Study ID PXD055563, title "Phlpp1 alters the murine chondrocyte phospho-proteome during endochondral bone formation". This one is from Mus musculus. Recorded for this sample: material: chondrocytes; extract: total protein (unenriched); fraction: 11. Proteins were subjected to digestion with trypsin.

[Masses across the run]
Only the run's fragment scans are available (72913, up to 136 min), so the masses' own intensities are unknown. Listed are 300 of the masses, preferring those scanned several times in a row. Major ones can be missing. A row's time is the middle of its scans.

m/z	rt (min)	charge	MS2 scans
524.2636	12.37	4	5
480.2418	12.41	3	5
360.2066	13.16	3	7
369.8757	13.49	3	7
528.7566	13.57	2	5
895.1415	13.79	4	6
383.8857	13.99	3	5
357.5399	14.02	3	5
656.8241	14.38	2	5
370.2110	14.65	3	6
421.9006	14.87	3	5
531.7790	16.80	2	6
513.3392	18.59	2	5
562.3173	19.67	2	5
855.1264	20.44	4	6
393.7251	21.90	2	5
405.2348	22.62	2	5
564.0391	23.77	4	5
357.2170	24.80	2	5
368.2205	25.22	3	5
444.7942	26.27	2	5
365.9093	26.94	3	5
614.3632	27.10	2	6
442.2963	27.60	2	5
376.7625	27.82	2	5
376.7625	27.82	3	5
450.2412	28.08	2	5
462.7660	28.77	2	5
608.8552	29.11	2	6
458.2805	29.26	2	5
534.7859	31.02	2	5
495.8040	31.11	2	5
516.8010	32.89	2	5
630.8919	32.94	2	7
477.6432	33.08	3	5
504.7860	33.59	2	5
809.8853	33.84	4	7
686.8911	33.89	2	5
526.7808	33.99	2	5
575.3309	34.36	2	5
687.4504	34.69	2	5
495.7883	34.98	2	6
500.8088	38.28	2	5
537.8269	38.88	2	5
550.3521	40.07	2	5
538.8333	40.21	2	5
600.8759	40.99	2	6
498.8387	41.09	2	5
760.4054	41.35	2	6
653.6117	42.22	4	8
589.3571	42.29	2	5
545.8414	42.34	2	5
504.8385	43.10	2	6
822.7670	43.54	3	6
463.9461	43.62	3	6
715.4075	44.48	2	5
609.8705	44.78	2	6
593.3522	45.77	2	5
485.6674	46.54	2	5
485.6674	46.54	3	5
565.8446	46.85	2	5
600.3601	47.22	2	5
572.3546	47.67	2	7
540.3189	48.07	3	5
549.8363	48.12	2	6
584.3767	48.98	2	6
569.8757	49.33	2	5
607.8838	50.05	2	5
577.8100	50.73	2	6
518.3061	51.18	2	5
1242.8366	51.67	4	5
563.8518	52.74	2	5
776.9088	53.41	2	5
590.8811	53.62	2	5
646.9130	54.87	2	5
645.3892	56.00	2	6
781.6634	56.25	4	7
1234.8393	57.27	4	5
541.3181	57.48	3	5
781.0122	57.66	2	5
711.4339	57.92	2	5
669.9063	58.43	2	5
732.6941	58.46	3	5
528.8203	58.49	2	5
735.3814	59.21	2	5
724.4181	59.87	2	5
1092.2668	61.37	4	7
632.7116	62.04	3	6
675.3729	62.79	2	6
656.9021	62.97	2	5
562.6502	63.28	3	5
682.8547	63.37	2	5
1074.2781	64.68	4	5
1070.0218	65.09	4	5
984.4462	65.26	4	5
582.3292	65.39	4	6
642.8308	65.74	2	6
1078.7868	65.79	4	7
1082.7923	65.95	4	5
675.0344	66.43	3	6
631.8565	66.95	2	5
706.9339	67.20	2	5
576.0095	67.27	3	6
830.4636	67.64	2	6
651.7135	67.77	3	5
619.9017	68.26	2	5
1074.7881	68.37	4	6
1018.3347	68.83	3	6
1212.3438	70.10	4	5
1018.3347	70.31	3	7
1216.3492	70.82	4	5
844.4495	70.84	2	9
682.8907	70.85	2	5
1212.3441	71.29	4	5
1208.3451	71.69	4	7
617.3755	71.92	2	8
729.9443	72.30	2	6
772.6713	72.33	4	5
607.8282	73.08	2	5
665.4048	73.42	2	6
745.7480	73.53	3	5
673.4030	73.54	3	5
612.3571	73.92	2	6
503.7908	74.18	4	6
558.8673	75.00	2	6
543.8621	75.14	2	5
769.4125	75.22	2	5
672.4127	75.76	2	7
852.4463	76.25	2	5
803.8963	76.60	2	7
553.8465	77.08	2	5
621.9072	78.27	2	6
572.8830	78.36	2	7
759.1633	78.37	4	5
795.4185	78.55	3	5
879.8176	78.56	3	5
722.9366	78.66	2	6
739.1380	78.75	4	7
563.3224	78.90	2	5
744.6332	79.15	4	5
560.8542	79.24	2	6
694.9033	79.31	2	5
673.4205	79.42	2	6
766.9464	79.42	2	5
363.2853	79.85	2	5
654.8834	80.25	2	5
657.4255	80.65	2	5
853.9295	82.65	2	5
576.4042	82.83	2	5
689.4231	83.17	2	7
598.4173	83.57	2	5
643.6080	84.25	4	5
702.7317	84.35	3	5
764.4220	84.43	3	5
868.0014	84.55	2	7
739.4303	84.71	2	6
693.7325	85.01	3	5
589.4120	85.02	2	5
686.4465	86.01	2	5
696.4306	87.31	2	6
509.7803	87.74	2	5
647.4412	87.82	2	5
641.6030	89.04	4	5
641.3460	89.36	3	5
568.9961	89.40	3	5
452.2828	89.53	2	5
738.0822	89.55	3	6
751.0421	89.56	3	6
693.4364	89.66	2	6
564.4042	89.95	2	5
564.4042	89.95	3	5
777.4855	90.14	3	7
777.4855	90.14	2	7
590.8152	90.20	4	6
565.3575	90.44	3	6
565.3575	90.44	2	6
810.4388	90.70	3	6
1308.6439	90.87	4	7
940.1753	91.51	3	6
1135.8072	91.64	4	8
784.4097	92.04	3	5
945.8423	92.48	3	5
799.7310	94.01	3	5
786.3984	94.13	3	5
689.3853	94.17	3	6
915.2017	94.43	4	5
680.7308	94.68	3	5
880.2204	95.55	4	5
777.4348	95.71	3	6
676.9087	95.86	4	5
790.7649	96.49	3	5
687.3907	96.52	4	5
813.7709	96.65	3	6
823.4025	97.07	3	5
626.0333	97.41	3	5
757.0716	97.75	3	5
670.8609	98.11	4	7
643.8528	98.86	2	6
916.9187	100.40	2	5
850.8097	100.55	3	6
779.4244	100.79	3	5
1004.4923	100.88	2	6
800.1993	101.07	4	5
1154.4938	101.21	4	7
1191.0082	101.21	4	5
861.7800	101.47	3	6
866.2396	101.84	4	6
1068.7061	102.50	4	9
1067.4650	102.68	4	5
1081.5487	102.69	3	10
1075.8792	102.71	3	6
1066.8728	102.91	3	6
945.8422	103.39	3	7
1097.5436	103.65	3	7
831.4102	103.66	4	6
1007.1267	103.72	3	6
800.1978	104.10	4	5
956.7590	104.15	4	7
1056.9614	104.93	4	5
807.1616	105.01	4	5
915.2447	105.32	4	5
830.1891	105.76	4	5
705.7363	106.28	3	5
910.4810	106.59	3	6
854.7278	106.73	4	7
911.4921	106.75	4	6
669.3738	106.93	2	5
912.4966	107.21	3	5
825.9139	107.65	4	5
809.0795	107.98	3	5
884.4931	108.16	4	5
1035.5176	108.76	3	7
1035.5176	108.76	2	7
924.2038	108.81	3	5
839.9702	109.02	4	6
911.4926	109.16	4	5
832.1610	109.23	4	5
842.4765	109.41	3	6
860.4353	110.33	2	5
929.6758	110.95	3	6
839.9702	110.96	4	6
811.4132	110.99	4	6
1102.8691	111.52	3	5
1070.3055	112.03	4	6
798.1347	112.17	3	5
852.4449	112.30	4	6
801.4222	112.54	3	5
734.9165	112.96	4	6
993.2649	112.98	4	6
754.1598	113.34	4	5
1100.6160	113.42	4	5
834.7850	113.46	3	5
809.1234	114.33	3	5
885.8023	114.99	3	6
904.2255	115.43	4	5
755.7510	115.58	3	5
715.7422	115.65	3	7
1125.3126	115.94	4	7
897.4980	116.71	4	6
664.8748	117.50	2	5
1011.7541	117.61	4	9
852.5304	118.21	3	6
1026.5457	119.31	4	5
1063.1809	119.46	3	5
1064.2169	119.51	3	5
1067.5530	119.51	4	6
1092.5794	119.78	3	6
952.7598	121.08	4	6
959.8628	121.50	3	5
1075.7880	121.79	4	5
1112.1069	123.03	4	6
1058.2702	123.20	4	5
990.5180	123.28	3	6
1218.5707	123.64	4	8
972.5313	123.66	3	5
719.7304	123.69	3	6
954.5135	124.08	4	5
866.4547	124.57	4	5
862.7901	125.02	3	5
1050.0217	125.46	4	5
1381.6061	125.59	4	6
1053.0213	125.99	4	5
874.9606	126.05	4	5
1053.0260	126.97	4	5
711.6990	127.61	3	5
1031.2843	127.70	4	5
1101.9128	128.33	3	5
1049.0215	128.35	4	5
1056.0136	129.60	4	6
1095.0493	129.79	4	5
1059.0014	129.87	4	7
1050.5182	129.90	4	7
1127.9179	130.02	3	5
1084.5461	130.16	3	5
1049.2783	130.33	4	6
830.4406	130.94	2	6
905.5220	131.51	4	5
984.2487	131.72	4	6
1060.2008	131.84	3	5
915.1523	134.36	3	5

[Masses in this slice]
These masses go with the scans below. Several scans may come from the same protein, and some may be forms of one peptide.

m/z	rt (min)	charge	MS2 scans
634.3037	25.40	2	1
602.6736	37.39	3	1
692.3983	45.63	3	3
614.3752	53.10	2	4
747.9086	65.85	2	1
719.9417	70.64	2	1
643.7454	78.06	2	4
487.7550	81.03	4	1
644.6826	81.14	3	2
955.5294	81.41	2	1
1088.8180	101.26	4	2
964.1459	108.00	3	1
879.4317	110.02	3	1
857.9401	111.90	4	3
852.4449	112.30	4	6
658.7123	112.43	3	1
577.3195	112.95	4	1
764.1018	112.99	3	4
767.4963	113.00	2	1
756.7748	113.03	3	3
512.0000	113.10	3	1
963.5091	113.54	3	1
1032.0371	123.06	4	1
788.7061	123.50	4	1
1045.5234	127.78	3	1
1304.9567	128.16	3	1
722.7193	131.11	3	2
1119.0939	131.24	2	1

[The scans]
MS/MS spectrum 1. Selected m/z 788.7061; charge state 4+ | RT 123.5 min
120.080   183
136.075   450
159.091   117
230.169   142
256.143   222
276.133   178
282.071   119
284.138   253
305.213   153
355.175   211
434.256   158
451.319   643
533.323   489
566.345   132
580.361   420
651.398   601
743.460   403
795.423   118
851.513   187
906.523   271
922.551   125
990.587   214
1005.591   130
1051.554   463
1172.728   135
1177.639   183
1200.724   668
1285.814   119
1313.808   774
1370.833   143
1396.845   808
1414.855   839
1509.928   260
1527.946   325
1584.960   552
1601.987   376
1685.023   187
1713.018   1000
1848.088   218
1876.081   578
Peak labels: y1 451.319 | y2 580.361 | y3 651.398 | y5 851.513 | y6 922.551 | b6 990.587 | b8 1200.724 | b9 1313.808 | b10 1414.855 | b11 1527.946 | b12 1584.960 | b13 1713.018 | b14 1876.081 | b10-H2O 1396.845 | b11-H2O 1509.928 | a8 1172.728 | a9 1285.814 | a13 1685.023 | a14 1848.088 | internal PW-CO 256.143 | internal PW 284.138 | internal PWA 355.175 | imm(Y) 136.075 | imm(W) 159.091 | tag ion 305.213
Possible identities:
- [TMTpro]-RSELLSPLLTLGQYPWAASLAEK[TMTpro], almost certain
Protein: Nuclear pore complex protein Nup133 (Nup133, Q8R0G9)

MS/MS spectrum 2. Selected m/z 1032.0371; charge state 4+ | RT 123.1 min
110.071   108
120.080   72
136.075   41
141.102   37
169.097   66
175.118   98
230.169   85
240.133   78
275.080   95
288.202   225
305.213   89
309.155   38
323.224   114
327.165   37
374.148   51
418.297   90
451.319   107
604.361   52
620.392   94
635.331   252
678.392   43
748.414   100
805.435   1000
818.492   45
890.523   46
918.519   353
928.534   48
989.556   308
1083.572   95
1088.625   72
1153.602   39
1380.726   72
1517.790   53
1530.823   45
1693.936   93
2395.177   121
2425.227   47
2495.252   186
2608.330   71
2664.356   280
Peak labels: y1 175.118 | y2 288.202 | y22 2395.177 | b1 418.297 | b3 620.392 | b5 818.492 | b8 1153.602 | b10 1380.726 | b11 1517.790 | y11-NH3++ 635.331 | imm(H) 110.071 | imm(F) 120.080 | imm(Y) 136.075 | tag ion 305.213
Possible identities:
- [TMTpro]-LTTPTYGDLNHLVSATMSGVTTC[Carbamidomethyl]LRFPGQLNADLR with an M+1 precursor, highly likely
Protein: Tubulin beta-5 chain (Tubb5, P99024) (or a close relative)

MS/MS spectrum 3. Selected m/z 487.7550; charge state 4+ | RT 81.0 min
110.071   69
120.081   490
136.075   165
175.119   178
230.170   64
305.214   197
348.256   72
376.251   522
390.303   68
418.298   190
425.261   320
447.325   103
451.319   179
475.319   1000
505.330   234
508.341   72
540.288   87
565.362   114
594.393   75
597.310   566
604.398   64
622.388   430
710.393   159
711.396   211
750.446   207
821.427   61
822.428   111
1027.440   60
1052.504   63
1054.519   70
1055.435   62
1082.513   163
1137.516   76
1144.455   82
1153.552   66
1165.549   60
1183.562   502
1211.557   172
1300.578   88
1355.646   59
Peak labels: y1 451.319 | y2 508.341 | y3 565.362 | b1 418.298 | b2 505.330 | b3 604.398 | b7 1211.557 | a1 390.303 | a7 1183.562 | imm(Y) 136.075 | tag ion 305.214
Possible identities:
- [TMTpro]-ISVYYNEATGGK[TMTpro] and a calcium ion in place of two protons (+37.947 Da), position not fixed by the fragments, highly likely
Protein: Tubulin beta-5 chain (Tubb5, P99024)

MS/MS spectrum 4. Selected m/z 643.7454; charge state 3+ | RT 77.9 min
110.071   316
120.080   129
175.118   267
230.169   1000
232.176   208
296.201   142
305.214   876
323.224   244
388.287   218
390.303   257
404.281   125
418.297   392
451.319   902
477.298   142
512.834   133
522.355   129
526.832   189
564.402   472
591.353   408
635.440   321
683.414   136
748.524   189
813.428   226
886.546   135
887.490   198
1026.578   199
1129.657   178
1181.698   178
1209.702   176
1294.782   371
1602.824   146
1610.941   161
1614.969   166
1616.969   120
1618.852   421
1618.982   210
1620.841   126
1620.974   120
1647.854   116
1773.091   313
Peak labels: y1 451.319 | y2 564.402 | y3 635.440 | y4 748.524 | b3++ 477.298 | b4++ 526.832 | b5 1181.698 | b5++ 591.353 | b6 1294.782 | b7++ 683.414 | tag ion 305.214
Possible identities:
- [TMTpro]-K[TMTpro]ESVELALK[TMTpro], almost certain
Protein: 17S U2 SnRNP complex component HTATSF1 (Htatsf1, Q8BGC0)

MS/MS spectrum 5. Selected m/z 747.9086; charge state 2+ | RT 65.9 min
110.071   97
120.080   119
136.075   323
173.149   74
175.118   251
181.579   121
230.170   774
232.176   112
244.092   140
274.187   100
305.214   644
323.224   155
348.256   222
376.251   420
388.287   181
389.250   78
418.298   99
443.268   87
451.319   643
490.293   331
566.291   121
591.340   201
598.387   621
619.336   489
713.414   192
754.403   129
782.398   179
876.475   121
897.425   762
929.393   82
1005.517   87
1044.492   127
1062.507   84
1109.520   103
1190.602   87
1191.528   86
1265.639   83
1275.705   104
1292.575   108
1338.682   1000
Peak labels: y1 451.319 | y2 598.387 | y3 713.414 | y4 876.475 | y5 1005.517 | b1 376.251 | b2 490.293 | b3 619.336 | b4 782.398 | b5 897.425 | b6 1044.492 | a1 348.256 | a3 591.340 | a4 754.403 | internal NE 244.092 | imm(F) 120.080 | imm(Y) 136.075 | tag ion 305.214
Possible identities:
- [TMTpro]-ANEYDFK[TMTpro], almost certain
Protein: Nuclear pore complex protein Nup133 (Nup133, Q8R0G9)

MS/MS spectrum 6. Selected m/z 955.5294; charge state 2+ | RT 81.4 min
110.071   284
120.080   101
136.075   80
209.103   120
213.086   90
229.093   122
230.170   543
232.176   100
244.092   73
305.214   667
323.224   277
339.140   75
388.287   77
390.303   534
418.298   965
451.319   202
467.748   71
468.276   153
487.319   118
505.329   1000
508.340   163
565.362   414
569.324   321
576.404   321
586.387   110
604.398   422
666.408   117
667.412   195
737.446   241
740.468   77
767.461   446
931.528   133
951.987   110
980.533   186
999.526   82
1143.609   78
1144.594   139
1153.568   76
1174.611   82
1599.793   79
Relative to scan 3, this peptide measures about 37.95 Da lighter. The peaks in common include that scan's b1, b2, b3, y1, y2 and y3.
Peak labels: y1 451.319 | y2 508.340 | y3 565.362 | y4 666.408 | y5 737.446 | y7 980.533 | b1 418.298 | b2 505.329 | b3 604.398 | b4 767.461 | b2-H2O 487.319 | b3-H2O 586.387 | a1 390.303 | a3 576.404 | internal NE 244.092 | imm(Y) 136.075 | tag ion 305.214
Possible identities:
- [TMTpro]-ISVYYNEATGGK[TMTpro], almost certain
Protein: Tubulin beta-5 chain (Tubb5, P99024)

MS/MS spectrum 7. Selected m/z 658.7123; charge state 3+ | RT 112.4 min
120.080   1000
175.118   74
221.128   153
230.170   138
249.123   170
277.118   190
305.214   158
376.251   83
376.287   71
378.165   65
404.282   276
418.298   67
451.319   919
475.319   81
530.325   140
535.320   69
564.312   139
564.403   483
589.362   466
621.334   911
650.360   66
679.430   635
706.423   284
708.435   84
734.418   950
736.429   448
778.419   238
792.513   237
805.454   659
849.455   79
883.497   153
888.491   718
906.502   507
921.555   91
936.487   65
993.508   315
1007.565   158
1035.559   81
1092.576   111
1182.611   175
Peak labels: y1 451.319 | y2 564.403 | y3 679.430 | y4 792.513 | y5 921.555 | b1 404.282 | b2 564.312 | b3 621.334 | b4 734.418 | b5 805.454 | b6 906.502 | b8 1182.611 | b6-H2O 888.491 | b7-H2O 1035.559 | a1 376.287 | a4 706.423 | internal TF-CO 221.128 | internal TF 249.123 | internal FE 277.118 | internal TFE 378.165 | imm(F) 120.080 | tag ion 305.214
Possible identities:
- [TMTpro]-VC[Carbamidomethyl]GLATFEIDLK[TMTpro], almost certain
Protein: Density-regulated protein (Denr, Q9CQJ6)

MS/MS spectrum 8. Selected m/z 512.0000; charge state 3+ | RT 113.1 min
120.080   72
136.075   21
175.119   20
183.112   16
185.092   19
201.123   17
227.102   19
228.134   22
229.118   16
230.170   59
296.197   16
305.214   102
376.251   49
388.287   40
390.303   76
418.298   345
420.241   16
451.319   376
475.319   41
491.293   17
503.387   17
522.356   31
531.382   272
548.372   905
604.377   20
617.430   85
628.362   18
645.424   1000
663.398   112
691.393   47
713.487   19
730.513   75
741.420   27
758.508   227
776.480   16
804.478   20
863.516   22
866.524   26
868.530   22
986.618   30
Peak labels: y1 451.319 | y2 548.372 | y3 663.398 | y4 776.480 | b1 418.298 | b2 531.382 | b3 645.424 | b4 758.508 | b6 986.618 | a1 390.303 | a2 503.387 | a3 617.430 | a4 730.513 | internal LD-CO 201.123 | internal LN 228.134 | internal LD 229.118 | tag ion 305.214
Possible identities:
- [TMTpro]-LLNILDPK[TMTpro], almost certain
Protein: CTD small phosphatase-like protein 2 (Ctdspl2, Q8BG15)

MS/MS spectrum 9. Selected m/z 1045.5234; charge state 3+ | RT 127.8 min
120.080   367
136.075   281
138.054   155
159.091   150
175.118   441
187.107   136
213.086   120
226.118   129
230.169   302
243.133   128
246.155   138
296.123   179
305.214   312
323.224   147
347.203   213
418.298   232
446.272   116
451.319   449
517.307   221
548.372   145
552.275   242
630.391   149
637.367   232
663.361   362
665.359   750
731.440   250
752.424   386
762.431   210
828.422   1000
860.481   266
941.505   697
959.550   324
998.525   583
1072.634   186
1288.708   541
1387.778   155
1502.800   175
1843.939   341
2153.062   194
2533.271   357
Peak labels: y1 175.118 | y2 246.155 | y3 347.203 | y4 446.272 | y5 517.307 | y6 630.391 | y7 731.440 | y8 860.481 | y9 959.550 | y10 1072.634 | y12 1288.708 | y13 1387.778 | y14 1502.800 | b2 552.275 | b3 665.359 | b4 828.422 | b5 941.505 | b6 998.525 | a3 637.367 | internal VS 187.107 | internal EL 243.133 | imm(Y) 136.075 | tag ion 305.214
Possible identities:
- [TMTpro]-SC[Carbamidomethyl]IYIGM[Oxidation]ASDDVDVSELVETIAVTAR, almost certain
Protein: Pyridoxal-dependent decarboxylase domain-containing protein 1 (Pdxdc1, Q99K01)

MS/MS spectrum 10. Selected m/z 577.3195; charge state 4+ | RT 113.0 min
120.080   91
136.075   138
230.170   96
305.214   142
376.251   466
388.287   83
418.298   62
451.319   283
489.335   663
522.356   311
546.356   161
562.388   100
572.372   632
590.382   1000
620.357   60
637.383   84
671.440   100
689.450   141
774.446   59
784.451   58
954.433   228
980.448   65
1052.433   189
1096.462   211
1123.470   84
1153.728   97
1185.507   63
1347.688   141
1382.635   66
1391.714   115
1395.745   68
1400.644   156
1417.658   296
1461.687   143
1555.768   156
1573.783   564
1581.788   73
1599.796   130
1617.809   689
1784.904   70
Peak labels: y1 451.319 | y2 522.356 | y3 637.383 | y4 784.451 | y11 1617.809 | b1 376.251 | b2 489.335 | b3 590.382 | b4 689.450 | b13 1784.904 | y3-NH3 620.357 | y11-H2O 1599.796 | b3-H2O 572.372 | b4-H2O 671.440 | a3 562.388 | imm(F) 120.080 | tag ion 305.214
Possible identities:
- [TMTpro]-ALTVPELTQQVFDAK[TMTpro] with a calcium ion in place of two protons (+37.947 Da); the site is not settled, highly likely
Protein: Tubulin beta-5 chain (Tubb5, P99024)

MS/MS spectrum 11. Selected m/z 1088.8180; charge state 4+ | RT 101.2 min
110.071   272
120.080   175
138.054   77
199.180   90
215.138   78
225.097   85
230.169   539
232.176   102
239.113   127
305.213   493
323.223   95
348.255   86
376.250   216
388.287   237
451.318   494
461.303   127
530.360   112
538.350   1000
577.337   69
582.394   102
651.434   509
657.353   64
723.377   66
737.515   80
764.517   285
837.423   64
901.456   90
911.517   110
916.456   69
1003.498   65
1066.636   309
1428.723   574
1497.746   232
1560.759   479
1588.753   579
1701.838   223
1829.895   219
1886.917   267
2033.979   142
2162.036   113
Peak labels: y1 451.318 | y2 538.350 | y3 651.434 | y4 764.517 | b1 737.515 | b4 1066.636 | b5++ 577.337 | b6++ 657.353 | b7 1428.723 | b8 1588.753 | b9 1701.838 | b10 1829.895 | b11 1886.917 | b12 2033.979 | b13 2162.036 | a8 1560.759 | internal LT 215.138 | internal HS 225.097 | internal TH 239.113 | imm(H) 110.071 | imm(F) 120.080 | tag ion 305.213
Possible identities:
- [TMTpro]-K[TMTpro]EAESC[Carbamidomethyl]DC[Carbamidomethyl]LQGFQLTHSLGGGTGSGMGTLLISK[TMTpro], highly likely
Protein: Tubulin beta-5 chain (Tubb5, P99024) (or a close relative)

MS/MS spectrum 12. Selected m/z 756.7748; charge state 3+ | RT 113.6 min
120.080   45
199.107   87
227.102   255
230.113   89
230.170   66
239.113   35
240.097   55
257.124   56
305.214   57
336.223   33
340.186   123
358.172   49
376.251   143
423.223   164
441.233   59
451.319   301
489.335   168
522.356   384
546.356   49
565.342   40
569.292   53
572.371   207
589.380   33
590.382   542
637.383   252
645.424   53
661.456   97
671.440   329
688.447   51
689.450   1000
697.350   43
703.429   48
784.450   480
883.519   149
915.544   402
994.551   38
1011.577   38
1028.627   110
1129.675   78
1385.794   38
Compared with scan 10, this peptide measures about 37.95 Da lighter. Shared peaks include that scan's b1, b2, b3, b4, y1, y2, y3 and y4.
Peak labels: y1 451.319 | y2 522.356 | y3 637.383 | y4 784.450 | y5 883.519 | y6 1011.577 | b1 376.251 | b2 489.335 | b3 590.382 | b4 689.450 | b6 915.544 | b7 1028.627 | b8 1129.675 | b10 1385.794 | y6-NH3 994.551 | b3-H2O 572.371 | b4-H2O 671.440 | a4 661.456 | internal PE-CO 199.107 | internal PE 227.102 | internal TQ 230.113 | internal QQ 257.124 | internal PEL 340.186 | internal TQQ 358.172 | internal PELT 441.233 | internal PELTQ 569.292 | internal PELTQQ 697.350 | imm(F) 120.080 | tag ion 305.214
Possible identities:
- [TMTpro]-ALTVPELTQQVFDAK[TMTpro], almost certain
Protein: Tubulin beta-5 chain (Tubb5, P99024)

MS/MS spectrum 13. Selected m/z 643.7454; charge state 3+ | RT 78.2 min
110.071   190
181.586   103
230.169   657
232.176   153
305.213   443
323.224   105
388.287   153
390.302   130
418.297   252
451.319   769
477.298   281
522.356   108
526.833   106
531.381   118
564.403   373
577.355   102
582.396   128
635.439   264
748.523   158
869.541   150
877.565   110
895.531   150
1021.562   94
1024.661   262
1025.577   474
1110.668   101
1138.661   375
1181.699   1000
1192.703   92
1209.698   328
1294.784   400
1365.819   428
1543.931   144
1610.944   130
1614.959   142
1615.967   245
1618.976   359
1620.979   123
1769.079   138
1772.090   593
Same precursor as scan 4 and at about the same time. The peaks in common include that scan's b3++, b4++, b5, b6, y1, y2, y3 and y4.
Peak labels: y1 451.319 | y2 564.403 | y3 635.439 | y4 748.523 | y5 877.565 | y8 1192.703 | b3++ 477.298 | b4++ 526.833 | b5 1181.699 | b6 1294.784 | b7 1365.819 | tag ion 305.213
Possible identities:
- [TMTpro]-K[TMTpro]ESVELALK[TMTpro], almost certain
Protein: 17S U2 SnRNP complex component HTATSF1 (Htatsf1, Q8BGC0)

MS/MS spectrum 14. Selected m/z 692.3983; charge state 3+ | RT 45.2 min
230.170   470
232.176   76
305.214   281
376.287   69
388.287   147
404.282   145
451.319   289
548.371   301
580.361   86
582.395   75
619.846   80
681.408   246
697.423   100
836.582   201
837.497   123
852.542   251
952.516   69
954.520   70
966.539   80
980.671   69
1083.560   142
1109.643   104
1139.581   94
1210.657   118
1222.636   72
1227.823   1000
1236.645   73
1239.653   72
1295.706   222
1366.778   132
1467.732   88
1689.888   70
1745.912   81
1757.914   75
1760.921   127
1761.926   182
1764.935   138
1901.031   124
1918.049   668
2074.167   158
Peak labels: y1 451.319 | y2 580.361 | y3 681.408 | y5 837.497 | y6 966.539 | b2 852.542 | b4 1109.643 | b5++ 619.846 | b6 1295.706 | tag ion 305.214
Possible identities:
- [TMTpro]-K[TMTpro]DQEEGVTEK[TMTpro], almost certain
Protein: Metal cation symporter ZIP14 (Slc39a14, Q75N73)

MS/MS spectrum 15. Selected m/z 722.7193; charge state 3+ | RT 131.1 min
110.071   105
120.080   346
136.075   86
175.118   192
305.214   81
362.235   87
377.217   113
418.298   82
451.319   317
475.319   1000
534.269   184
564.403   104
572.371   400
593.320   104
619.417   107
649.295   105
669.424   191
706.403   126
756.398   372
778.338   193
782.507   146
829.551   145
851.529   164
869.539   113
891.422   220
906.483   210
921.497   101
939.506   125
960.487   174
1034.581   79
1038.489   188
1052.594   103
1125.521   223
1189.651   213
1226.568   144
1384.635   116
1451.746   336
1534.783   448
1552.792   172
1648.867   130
Peak labels: y1 175.118 | y4 534.269 | y5 649.295 | y6 778.338 | y7 891.422 | y8 1038.489 | y9 1125.521 | y10 1226.568 | y12 1384.635 | b1 362.235 | b2 475.319 | b3 572.371 | b4 669.424 | b5 782.507 | b6 869.539 | b6-H2O 851.529 | imm(F) 120.080 | tag ion 305.214
Possible identities:
- [TMTpro]-GLPPLSATSFLEDLMDR, almost certain
Protein: Metal cation symporter ZIP14 (Slc39a14, Q75N73)

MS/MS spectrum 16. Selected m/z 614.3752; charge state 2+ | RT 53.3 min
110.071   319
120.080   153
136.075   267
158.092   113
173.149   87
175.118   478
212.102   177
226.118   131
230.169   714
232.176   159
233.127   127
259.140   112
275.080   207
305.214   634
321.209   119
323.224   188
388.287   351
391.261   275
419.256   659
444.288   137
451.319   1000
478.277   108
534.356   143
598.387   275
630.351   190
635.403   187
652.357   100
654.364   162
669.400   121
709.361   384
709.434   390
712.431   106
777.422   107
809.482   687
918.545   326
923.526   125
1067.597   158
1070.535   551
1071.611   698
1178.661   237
Peak labels: no assignments
Possible identities: not identified

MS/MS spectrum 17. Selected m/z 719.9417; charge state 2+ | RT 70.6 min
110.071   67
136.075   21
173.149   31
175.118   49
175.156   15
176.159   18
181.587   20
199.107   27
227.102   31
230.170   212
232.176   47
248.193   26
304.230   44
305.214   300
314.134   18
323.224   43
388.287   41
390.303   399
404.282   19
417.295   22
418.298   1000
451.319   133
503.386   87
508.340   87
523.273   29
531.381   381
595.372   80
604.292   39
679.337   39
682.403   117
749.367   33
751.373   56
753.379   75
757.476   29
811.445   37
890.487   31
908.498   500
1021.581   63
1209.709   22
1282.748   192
Peak labels: y1 451.319 | y2 508.340 | y3 595.372 | y4 682.403 | y5 811.445 | y6 908.498 | y7 1021.581 | b1 418.298 | b2 531.381 | b4 757.476 | y6-H2O 890.487 | a1 390.303 | a2 503.386 | internal PE-CO 199.107 | internal PE 227.102 | internal PES 314.134 | tag ion 305.214
Possible identities:
- [TMTpro]-LIPESSGK[TMTpro], almost certain
Protein: Nuclear pore complex protein Nup133 (Nup133, Q8R0G9)

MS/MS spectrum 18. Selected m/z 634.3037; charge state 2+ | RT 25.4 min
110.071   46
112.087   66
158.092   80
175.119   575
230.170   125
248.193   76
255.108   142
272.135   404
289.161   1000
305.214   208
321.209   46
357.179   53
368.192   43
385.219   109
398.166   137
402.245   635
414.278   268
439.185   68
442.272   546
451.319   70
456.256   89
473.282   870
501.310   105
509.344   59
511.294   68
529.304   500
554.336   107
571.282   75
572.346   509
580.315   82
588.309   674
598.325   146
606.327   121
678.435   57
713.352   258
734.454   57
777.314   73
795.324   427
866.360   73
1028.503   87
Peak labels: y1 175.119 | y2 289.161 | y3 402.245 | y4 473.282 | y5 588.309 | b1 442.272 | b2 529.304 | b4 795.324 | b4++ 398.166 | b5 866.360 | y1-NH3 158.092 | y2-NH3 272.135 | y3-NH3 385.219 | y4-NH3 456.256 | y5-NH3 571.282 | b2-H2O 511.294 | b4-H2O 777.314 | a1 414.278 | a2 501.310 | imm(H) 110.071 | imm(R-NH3) 112.087 | tag ion 305.214
Possible identities:
- [TMTpro]-HSC[Trioxidation]DALNR, highly likely
Protein: Pyridoxal-dependent decarboxylase domain-containing protein 1 (Pdxdc1, Q99K01)

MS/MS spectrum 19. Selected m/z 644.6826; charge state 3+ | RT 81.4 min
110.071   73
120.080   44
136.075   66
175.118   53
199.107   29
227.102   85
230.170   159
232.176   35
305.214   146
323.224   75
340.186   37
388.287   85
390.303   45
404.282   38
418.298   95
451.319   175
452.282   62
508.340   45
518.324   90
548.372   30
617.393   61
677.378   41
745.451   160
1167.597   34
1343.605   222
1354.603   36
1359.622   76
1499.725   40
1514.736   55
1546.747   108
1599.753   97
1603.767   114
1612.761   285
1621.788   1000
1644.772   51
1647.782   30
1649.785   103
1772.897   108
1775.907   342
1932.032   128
Peak labels: y1 451.319 | y2 508.340 | y11 1514.736 | b1 418.298 | a1 390.303 | parent 1932.032 | imm(Y) 136.075 | tag ion 305.214
Possible identities:
- [TMTpro]-ISVYYNEATGGK[TMTpro] with a sodium ion in place of a proton (+21.982 Da) (unlocalised), about even
Protein: Tubulin beta-5 chain (Tubb5, P99024), if the peptide is right

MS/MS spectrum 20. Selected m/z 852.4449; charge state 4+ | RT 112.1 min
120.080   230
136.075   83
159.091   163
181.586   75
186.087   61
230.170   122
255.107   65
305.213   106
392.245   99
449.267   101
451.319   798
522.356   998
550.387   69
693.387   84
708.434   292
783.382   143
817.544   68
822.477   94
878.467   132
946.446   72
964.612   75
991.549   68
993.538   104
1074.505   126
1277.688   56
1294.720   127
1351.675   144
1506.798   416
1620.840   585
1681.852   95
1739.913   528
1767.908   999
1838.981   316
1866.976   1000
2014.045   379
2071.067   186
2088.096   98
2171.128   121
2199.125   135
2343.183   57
Peak labels: y1 451.319 | y2 522.356 | y3 708.434 | y4 822.477 | y6 993.538 | b1 392.245 | b2 449.267 | b4 693.387 | b6 878.467 | b7 991.549 | b9 1294.720 | b11 1506.798 | b12 1620.840 | b13 1767.908 | b14 1866.976 | b15 2014.045 | b16 2071.067 | b17 2199.125 | b19 2343.183 | b9-NH3 1277.688 | a13 1739.913 | a14 1838.981 | a17 2171.128 | internal GQ 186.087 | imm(F) 120.080 | imm(W) 159.091 | tag ion 305.213
Possible identities:
- [TMTpro]-SGPFGQIFRPDNFVFGQSGAGNNWAK[TMTpro], almost certain
Protein: Tubulin beta-5 chain (Tubb5, P99024) (or a close relative)

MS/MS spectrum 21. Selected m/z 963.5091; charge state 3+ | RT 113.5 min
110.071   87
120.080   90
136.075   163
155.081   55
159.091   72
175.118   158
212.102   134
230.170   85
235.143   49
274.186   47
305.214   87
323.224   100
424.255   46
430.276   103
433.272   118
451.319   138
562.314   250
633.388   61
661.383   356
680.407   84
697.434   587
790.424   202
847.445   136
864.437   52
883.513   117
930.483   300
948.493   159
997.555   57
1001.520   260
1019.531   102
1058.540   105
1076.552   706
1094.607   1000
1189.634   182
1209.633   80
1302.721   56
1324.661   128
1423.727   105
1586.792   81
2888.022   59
Peak labels: y1 175.118 | y2 274.186 | y4 430.276 | y7 697.434 | y8 883.513 | y9 997.555 | y10 1094.607 | y11 1209.633 | y12 1324.661 | y13 1423.727 | y14 1586.792 | b1 433.272 | b2 562.314 | b3 661.383 | b4 790.424 | b5 847.445 | b6 948.493 | b7 1019.531 | b8 1076.552 | b9 1189.634 | b10 1302.721 | y7-NH3 680.407 | b6-H2O 930.483 | b7-H2O 1001.520 | b8-H2O 1058.540 | a3 633.388 | internal PG 155.081 | internal PN 212.102 | internal PGIGV 424.255 | imm(Y) 136.075 | imm(W) 159.091 | tag ion 305.214
Possible identities:
- [TMTpro]-QEVEGTAGLLYVDDPNWPGIGVVR, almost certain
Protein: Pyridoxal-dependent decarboxylase domain-containing protein 1 (Pdxdc1, Q99K01)

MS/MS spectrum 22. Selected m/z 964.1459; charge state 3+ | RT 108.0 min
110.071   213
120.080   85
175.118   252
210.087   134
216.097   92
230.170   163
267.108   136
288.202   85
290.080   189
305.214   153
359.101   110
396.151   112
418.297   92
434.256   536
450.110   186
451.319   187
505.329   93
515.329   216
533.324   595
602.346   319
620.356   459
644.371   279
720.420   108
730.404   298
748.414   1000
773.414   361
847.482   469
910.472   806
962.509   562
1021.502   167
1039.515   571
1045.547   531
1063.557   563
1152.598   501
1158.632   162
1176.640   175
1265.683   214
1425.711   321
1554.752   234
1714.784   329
Peak labels: y1 175.118 | y2 288.202 | y4 515.329 | y5 644.371 | y6 773.414 | y7 910.472 | y8 1039.515 | y9 1152.598 | y10 1265.683 | y11 1425.711 | y12 1554.752 | y13 1714.784 | b1 434.256 | b2 533.324 | b3 620.356 | b4 748.414 | b5 847.482 | b6 962.509 | b7 1063.557 | b8 1176.640 | y8-H2O 1021.502 | b3-H2O 602.346 | b4-H2O 730.404 | b7-H2O 1045.547 | b8-H2O 1158.632 | a2 505.329 | a4 720.420 | internal SQ 216.097 | internal EH 267.108 | internal C[Carbamidomethyl]E 290.080 | internal EHE 396.151 | internal C[Carbamidomethyl]EC[Carbamidomethyl] 450.110 | imm(H) 110.071 | tag ion 305.214
Possible identities:
- [TMTpro]-EVSQVDTIC[Carbamidomethyl]EC[Carbamidomethyl]LLEHEEQVLR, almost certain
Protein: Nuclear pore complex protein Nup133 (Nup133, Q8R0G9)

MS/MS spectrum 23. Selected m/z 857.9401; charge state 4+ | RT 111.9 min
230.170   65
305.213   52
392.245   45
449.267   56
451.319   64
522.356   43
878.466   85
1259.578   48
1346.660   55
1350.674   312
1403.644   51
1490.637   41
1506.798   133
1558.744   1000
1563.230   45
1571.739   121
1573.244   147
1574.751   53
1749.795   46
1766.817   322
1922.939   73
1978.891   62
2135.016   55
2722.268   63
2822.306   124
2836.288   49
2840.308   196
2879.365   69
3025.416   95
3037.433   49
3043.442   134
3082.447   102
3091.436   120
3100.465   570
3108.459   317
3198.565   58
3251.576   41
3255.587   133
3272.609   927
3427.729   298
Peak labels: no assignments
Possible identities: no peptide assigned

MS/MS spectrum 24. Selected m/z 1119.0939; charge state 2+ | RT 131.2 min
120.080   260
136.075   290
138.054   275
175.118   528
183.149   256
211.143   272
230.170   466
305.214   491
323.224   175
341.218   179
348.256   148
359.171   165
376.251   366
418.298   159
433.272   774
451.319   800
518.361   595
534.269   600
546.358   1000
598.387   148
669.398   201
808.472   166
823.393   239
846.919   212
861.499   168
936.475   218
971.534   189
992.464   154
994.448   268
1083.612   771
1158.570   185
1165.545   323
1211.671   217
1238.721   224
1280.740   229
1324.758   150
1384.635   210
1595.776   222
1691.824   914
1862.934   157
Against scan 15, this peptide measures about 71.04 Da heavier. Recurring here: scan 15's y1, y4 and y12. Moved by the same mass: scan 15's b1 to 433.272 (b2 here), b2 to 546.358 (b3 here).
Peak labels: y1 175.118 | y4 534.269 | y12 1384.635 | y15 1691.824 | b1 376.251 | b2 433.272 | b3 546.358 | a1 348.256 | a3 518.361 | internal LP-CO 183.149 | internal LP 211.143 | imm(F) 120.080 | tag ion 305.214
Possible identities:
- [TMTpro]-AGLPPLSATSFLEDLMDR, highly likely
Protein: Metal cation symporter ZIP14 (Slc39a14, Q75N73)

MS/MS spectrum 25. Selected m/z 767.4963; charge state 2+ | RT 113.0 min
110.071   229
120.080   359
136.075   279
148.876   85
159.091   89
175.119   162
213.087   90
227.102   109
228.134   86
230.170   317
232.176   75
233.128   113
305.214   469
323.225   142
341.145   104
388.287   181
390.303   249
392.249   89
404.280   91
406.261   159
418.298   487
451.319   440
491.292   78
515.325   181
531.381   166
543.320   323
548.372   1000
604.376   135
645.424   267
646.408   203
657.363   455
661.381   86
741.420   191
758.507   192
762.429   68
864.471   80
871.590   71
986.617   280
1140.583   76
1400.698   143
Same neutral mass as scan 8, at another charge and at about the same time. Shared peaks include scan 8's b1, b2, b3, b4, b6, y1 and y2.
Peak labels: y1 451.319 | y2 548.372 | b1 418.298 | b2 531.381 | b3 645.424 | b4 758.507 | b5 871.590 | b6 986.617 | a1 390.303 | tag ion 305.214
Possible identities:
- [TMTpro]-LLNILDPK[TMTpro], almost certain
Protein: CTD small phosphatase-like protein 2 (Ctdspl2, Q8BG15)

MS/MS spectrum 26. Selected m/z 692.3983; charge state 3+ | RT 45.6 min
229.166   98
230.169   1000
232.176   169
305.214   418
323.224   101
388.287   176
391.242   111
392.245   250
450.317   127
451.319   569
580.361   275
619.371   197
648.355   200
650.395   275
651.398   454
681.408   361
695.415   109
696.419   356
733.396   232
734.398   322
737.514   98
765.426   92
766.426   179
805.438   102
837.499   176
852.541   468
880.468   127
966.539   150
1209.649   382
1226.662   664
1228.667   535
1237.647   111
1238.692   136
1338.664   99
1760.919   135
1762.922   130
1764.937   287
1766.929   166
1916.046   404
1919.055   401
The same precursor as scan 14 and at about the same time. Recurring here: that scan's b2, y1, y2, y3, y5 and y6.
Peak labels: y1 451.319 | y2 580.361 | y3 681.408 | y5 837.499 | y6 966.539 | y9 1338.664 | b1 737.514 | b2 852.541 | b5 1238.692 | b6++ 648.355 | tag ion 305.214
Possible identities:
- [TMTpro]-K[TMTpro]DQEEGVTEK[TMTpro], almost certain
Protein: Metal cation symporter ZIP14 (Slc39a14, Q75N73)

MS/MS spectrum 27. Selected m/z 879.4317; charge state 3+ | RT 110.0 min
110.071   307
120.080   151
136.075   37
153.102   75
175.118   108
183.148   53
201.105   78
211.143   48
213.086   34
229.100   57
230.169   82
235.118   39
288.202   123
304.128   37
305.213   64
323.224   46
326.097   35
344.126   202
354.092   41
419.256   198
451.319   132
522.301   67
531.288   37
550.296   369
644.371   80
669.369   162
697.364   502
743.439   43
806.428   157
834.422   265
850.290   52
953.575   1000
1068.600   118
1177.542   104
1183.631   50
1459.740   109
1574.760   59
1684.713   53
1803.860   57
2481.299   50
Peak labels: y1 175.118 | y2 288.202 | y4 531.288 | y5 644.371 | y6 743.439 | y8 953.575 | y9 1068.600 | y10 1183.631 | y12 1459.740 | y13 1574.760 | b1 419.256 | b2 550.296 | b3 697.364 | b4 834.422 | b7 1177.542 | a2 522.301 | a3 669.369 | a4 806.428 | internal PL-CO 183.148 | internal PM-CO 201.105 | internal PL 211.143 | internal DP 213.086 | internal PM 229.100 | internal HP 235.118 | internal PMD 344.126 | imm(H) 110.071 | imm(F) 120.080 | tag ion 305.213
Possible identities:
- [TMTpro]-NMFHPMDFEDDPLVLNEIR, almost certain
Protein: 17S U2 SnRNP complex component HTATSF1 (Htatsf1, Q8BGC0)

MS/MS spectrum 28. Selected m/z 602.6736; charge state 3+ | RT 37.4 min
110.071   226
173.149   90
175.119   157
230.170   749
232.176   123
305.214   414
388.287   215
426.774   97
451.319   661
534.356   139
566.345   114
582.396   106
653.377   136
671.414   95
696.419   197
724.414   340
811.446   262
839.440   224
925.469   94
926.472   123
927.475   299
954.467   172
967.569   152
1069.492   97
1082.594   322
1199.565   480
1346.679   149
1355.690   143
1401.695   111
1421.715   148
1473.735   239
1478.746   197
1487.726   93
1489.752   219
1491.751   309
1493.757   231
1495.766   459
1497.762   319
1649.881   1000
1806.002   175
Peak labels: y1 451.319 | y2 566.345 | y3 653.377 | y4 724.414 | y5 839.440 | y6 954.467 | y7 1069.492 | b2++ 426.774 | b3 967.569 | b4 1082.594 | b7 1355.690 | parent 1806.002 | tag ion 305.214
Possible identities:
- [TMTpro]-K[TMTpro]DDDASDK[TMTpro], almost certain
Protein: 17S U2 SnRNP complex component HTATSF1 (Htatsf1, Q8BGC0)

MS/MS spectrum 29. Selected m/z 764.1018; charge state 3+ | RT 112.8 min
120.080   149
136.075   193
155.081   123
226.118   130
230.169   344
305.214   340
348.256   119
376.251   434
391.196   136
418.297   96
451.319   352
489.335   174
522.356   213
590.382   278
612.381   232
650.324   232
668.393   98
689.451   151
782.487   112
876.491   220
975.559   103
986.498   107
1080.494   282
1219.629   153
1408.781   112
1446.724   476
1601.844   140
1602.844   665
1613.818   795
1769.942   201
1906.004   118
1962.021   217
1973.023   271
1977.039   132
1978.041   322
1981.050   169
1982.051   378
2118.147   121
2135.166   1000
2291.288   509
Peak labels: y1 451.319 | y2 522.356 | y11 1601.844 | b1 376.251 | b2 489.335 | b3 590.382 | b4 689.451 | a1 348.256 | imm(F) 120.080 | tag ion 305.214
Possible identities:
- [TMTpro]-ALTVPELTQQVFDAK[TMTpro] with a sodium ion in place of a proton (+21.982 Da) (unlocalised), about even
Protein: Tubulin beta-5 chain (Tubb5, P99024), if the peptide is right

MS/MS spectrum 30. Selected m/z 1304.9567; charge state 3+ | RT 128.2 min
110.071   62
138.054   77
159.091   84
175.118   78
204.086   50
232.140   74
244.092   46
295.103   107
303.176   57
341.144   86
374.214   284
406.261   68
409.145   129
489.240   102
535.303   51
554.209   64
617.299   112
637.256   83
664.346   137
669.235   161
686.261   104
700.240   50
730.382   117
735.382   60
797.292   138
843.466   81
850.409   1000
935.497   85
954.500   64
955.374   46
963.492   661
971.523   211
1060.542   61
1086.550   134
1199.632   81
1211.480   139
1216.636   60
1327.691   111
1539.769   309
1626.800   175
Peak labels: y1 175.118 | y2 232.140 | y3 303.176 | y4 374.214 | y5 489.240 | y6 617.299 | y7 730.382 | y8 843.466 | y9 971.523 | y10 1086.550 | y11 1199.632 | y12 1327.691 | y14 1539.769 | y15 1626.800 | b1 406.261 | b2 535.303 | b3 664.346 | b4 735.382 | b5 850.409 | b6 963.492 | b7 1060.542 | y9-NH3 954.500 | a6 935.497 | internal DQ 244.092 | internal PDQ 341.144 | internal PPEDD 554.209 | internal PPEDDD 669.235 | internal PEDDDQ 700.240 | imm(W) 159.091
Possible identities:
- [TMTpro]-TEEADLPPEDDDQWLDLSPDQLDQLLQDAAGR, almost certain
Protein: Protein ecdysoneless homolog (Ecd, Q9CS74)

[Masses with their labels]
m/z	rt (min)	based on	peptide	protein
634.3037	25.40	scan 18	[TMTpro]-HSC[Trioxidation]DALNR	Pdxdc1
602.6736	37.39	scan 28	[TMTpro]-K[TMTpro]DDDASDK[TMTpro]	Htatsf1
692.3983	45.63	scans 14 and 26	[TMTpro]-K[TMTpro]DQEEGVTEK[TMTpro]	Slc39a14
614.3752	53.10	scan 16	unknown	-
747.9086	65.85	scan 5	[TMTpro]-ANEYDFK[TMTpro]	Nup133
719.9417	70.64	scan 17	[TMTpro]-LIPESSGK[TMTpro]	Nup133
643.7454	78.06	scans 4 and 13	[TMTpro]-K[TMTpro]ESVELALK[TMTpro]	Htatsf1
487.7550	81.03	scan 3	[TMTpro]-ISVYYNEATGGK[TMTpro] + a calcium ion in place of two protons (+37.947 Da) (site open)	Tubb5
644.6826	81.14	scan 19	[TMTpro]-ISVYYNEATGGK[TMTpro] with a sodium ion in place of a proton (+21.982 Da); the site is not settled (only a guess)	Tubb5, if the peptide is right
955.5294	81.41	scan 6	[TMTpro]-ISVYYNEATGGK[TMTpro]	Tubb5
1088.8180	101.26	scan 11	[TMTpro]-K[TMTpro]EAESC[Carbamidomethyl]DC[Carbamidomethyl]LQGFQLTHSLGGGTGSGMGTLLISK[TMTpro]	Tubb5 (or a close relative)
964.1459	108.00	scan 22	[TMTpro]-EVSQVDTIC[Carbamidomethyl]EC[Carbamidomethyl]LLEHEEQVLR	Nup133
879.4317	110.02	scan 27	[TMTpro]-NMFHPMDFEDDPLVLNEIR	Htatsf1
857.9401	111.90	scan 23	unknown	-
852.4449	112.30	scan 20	[TMTpro]-SGPFGQIFRPDNFVFGQSGAGNNWAK[TMTpro]	Tubb5 (or a close relative)
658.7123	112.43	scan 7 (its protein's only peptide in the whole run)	[TMTpro]-VC[Carbamidomethyl]GLATFEIDLK[TMTpro]	Denr (rests on one peptide)
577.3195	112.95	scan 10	[TMTpro]-ALTVPELTQQVFDAK[TMTpro] + a calcium ion in place of two protons (+37.947 Da) (site open)	Tubb5
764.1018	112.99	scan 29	[TMTpro]-ALTVPELTQQVFDAK[TMTpro] and a sodium ion in place of a proton (+21.982 Da), position not fixed by the fragments (only a guess)	Tubb5, if the peptide is right
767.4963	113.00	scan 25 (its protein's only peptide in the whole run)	[TMTpro]-LLNILDPK[TMTpro]	Ctdspl2 (rests on one peptide)
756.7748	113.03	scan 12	[TMTpro]-ALTVPELTQQVFDAK[TMTpro]	Tubb5
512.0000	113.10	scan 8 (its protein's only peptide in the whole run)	[TMTpro]-LLNILDPK[TMTpro]	Ctdspl2 (rests on one peptide)
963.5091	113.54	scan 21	[TMTpro]-QEVEGTAGLLYVDDPNWPGIGVVR	Pdxdc1
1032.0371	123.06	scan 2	[TMTpro]-LTTPTYGDLNHLVSATMSGVTTC[Carbamidomethyl]LRFPGQLNADLR with an M+1 precursor	Tubb5 (or a close relative)
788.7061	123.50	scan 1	[TMTpro]-RSELLSPLLTLGQYPWAASLAEK[TMTpro]	Nup133
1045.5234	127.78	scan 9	[TMTpro]-SC[Carbamidomethyl]IYIGM[Oxidation]ASDDVDVSELVETIAVTAR	Pdxdc1
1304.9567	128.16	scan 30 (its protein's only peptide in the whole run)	[TMTpro]-TEEADLPPEDDDQWLDLSPDQLDQLLQDAAGR	Ecd (rests on one peptide)
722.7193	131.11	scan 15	[TMTpro]-GLPPLSATSFLEDLMDR	Slc39a14
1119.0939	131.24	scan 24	[TMTpro]-AGLPPLSATSFLEDLMDR	Slc39a14

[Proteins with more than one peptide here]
- Scans 1, 5, 17 and 22: 4 peptides of Nuclear pore complex protein Nup133 (Nup133, Q8R0G9). These scans cover residues 231-238, 691-711, 842-864 and 1042-1048 of its 1155 residues.
- Scans 2, 3, 6, 10, 11, 12 and 20: 5 peptides of Tubulin beta-5 chain (Tubb5, P99024). These scans cover residues 47-58, 78-103, 122-154, 217-251 and 283-297 of its 444 residues. 3 of the peptides could also come from a close relative. Scans 19 and 29 may belong here too.
- Scans 4, 13, 27 and 28: 3 peptides of 17S U2 SnRNP complex component HTATSF1 (Htatsf1, Q8BGC0). These scans cover residues 192-200, 271-289 and 692-699 of its 757 residues.
- Scans 9, 18 and 21: 3 peptides of Pyridoxal-dependent decarboxylase domain-containing protein 1 (Pdxdc1, Q99K01). These scans cover residues 423-430, 501-524 and 572-597 of its 787 residues.
- Scans 14, 15, 24 and 26: 3 peptides of Metal cation symporter ZIP14 (Slc39a14, Q75N73). These scans cover residues 31-48 and 264-273 of its 489 residues.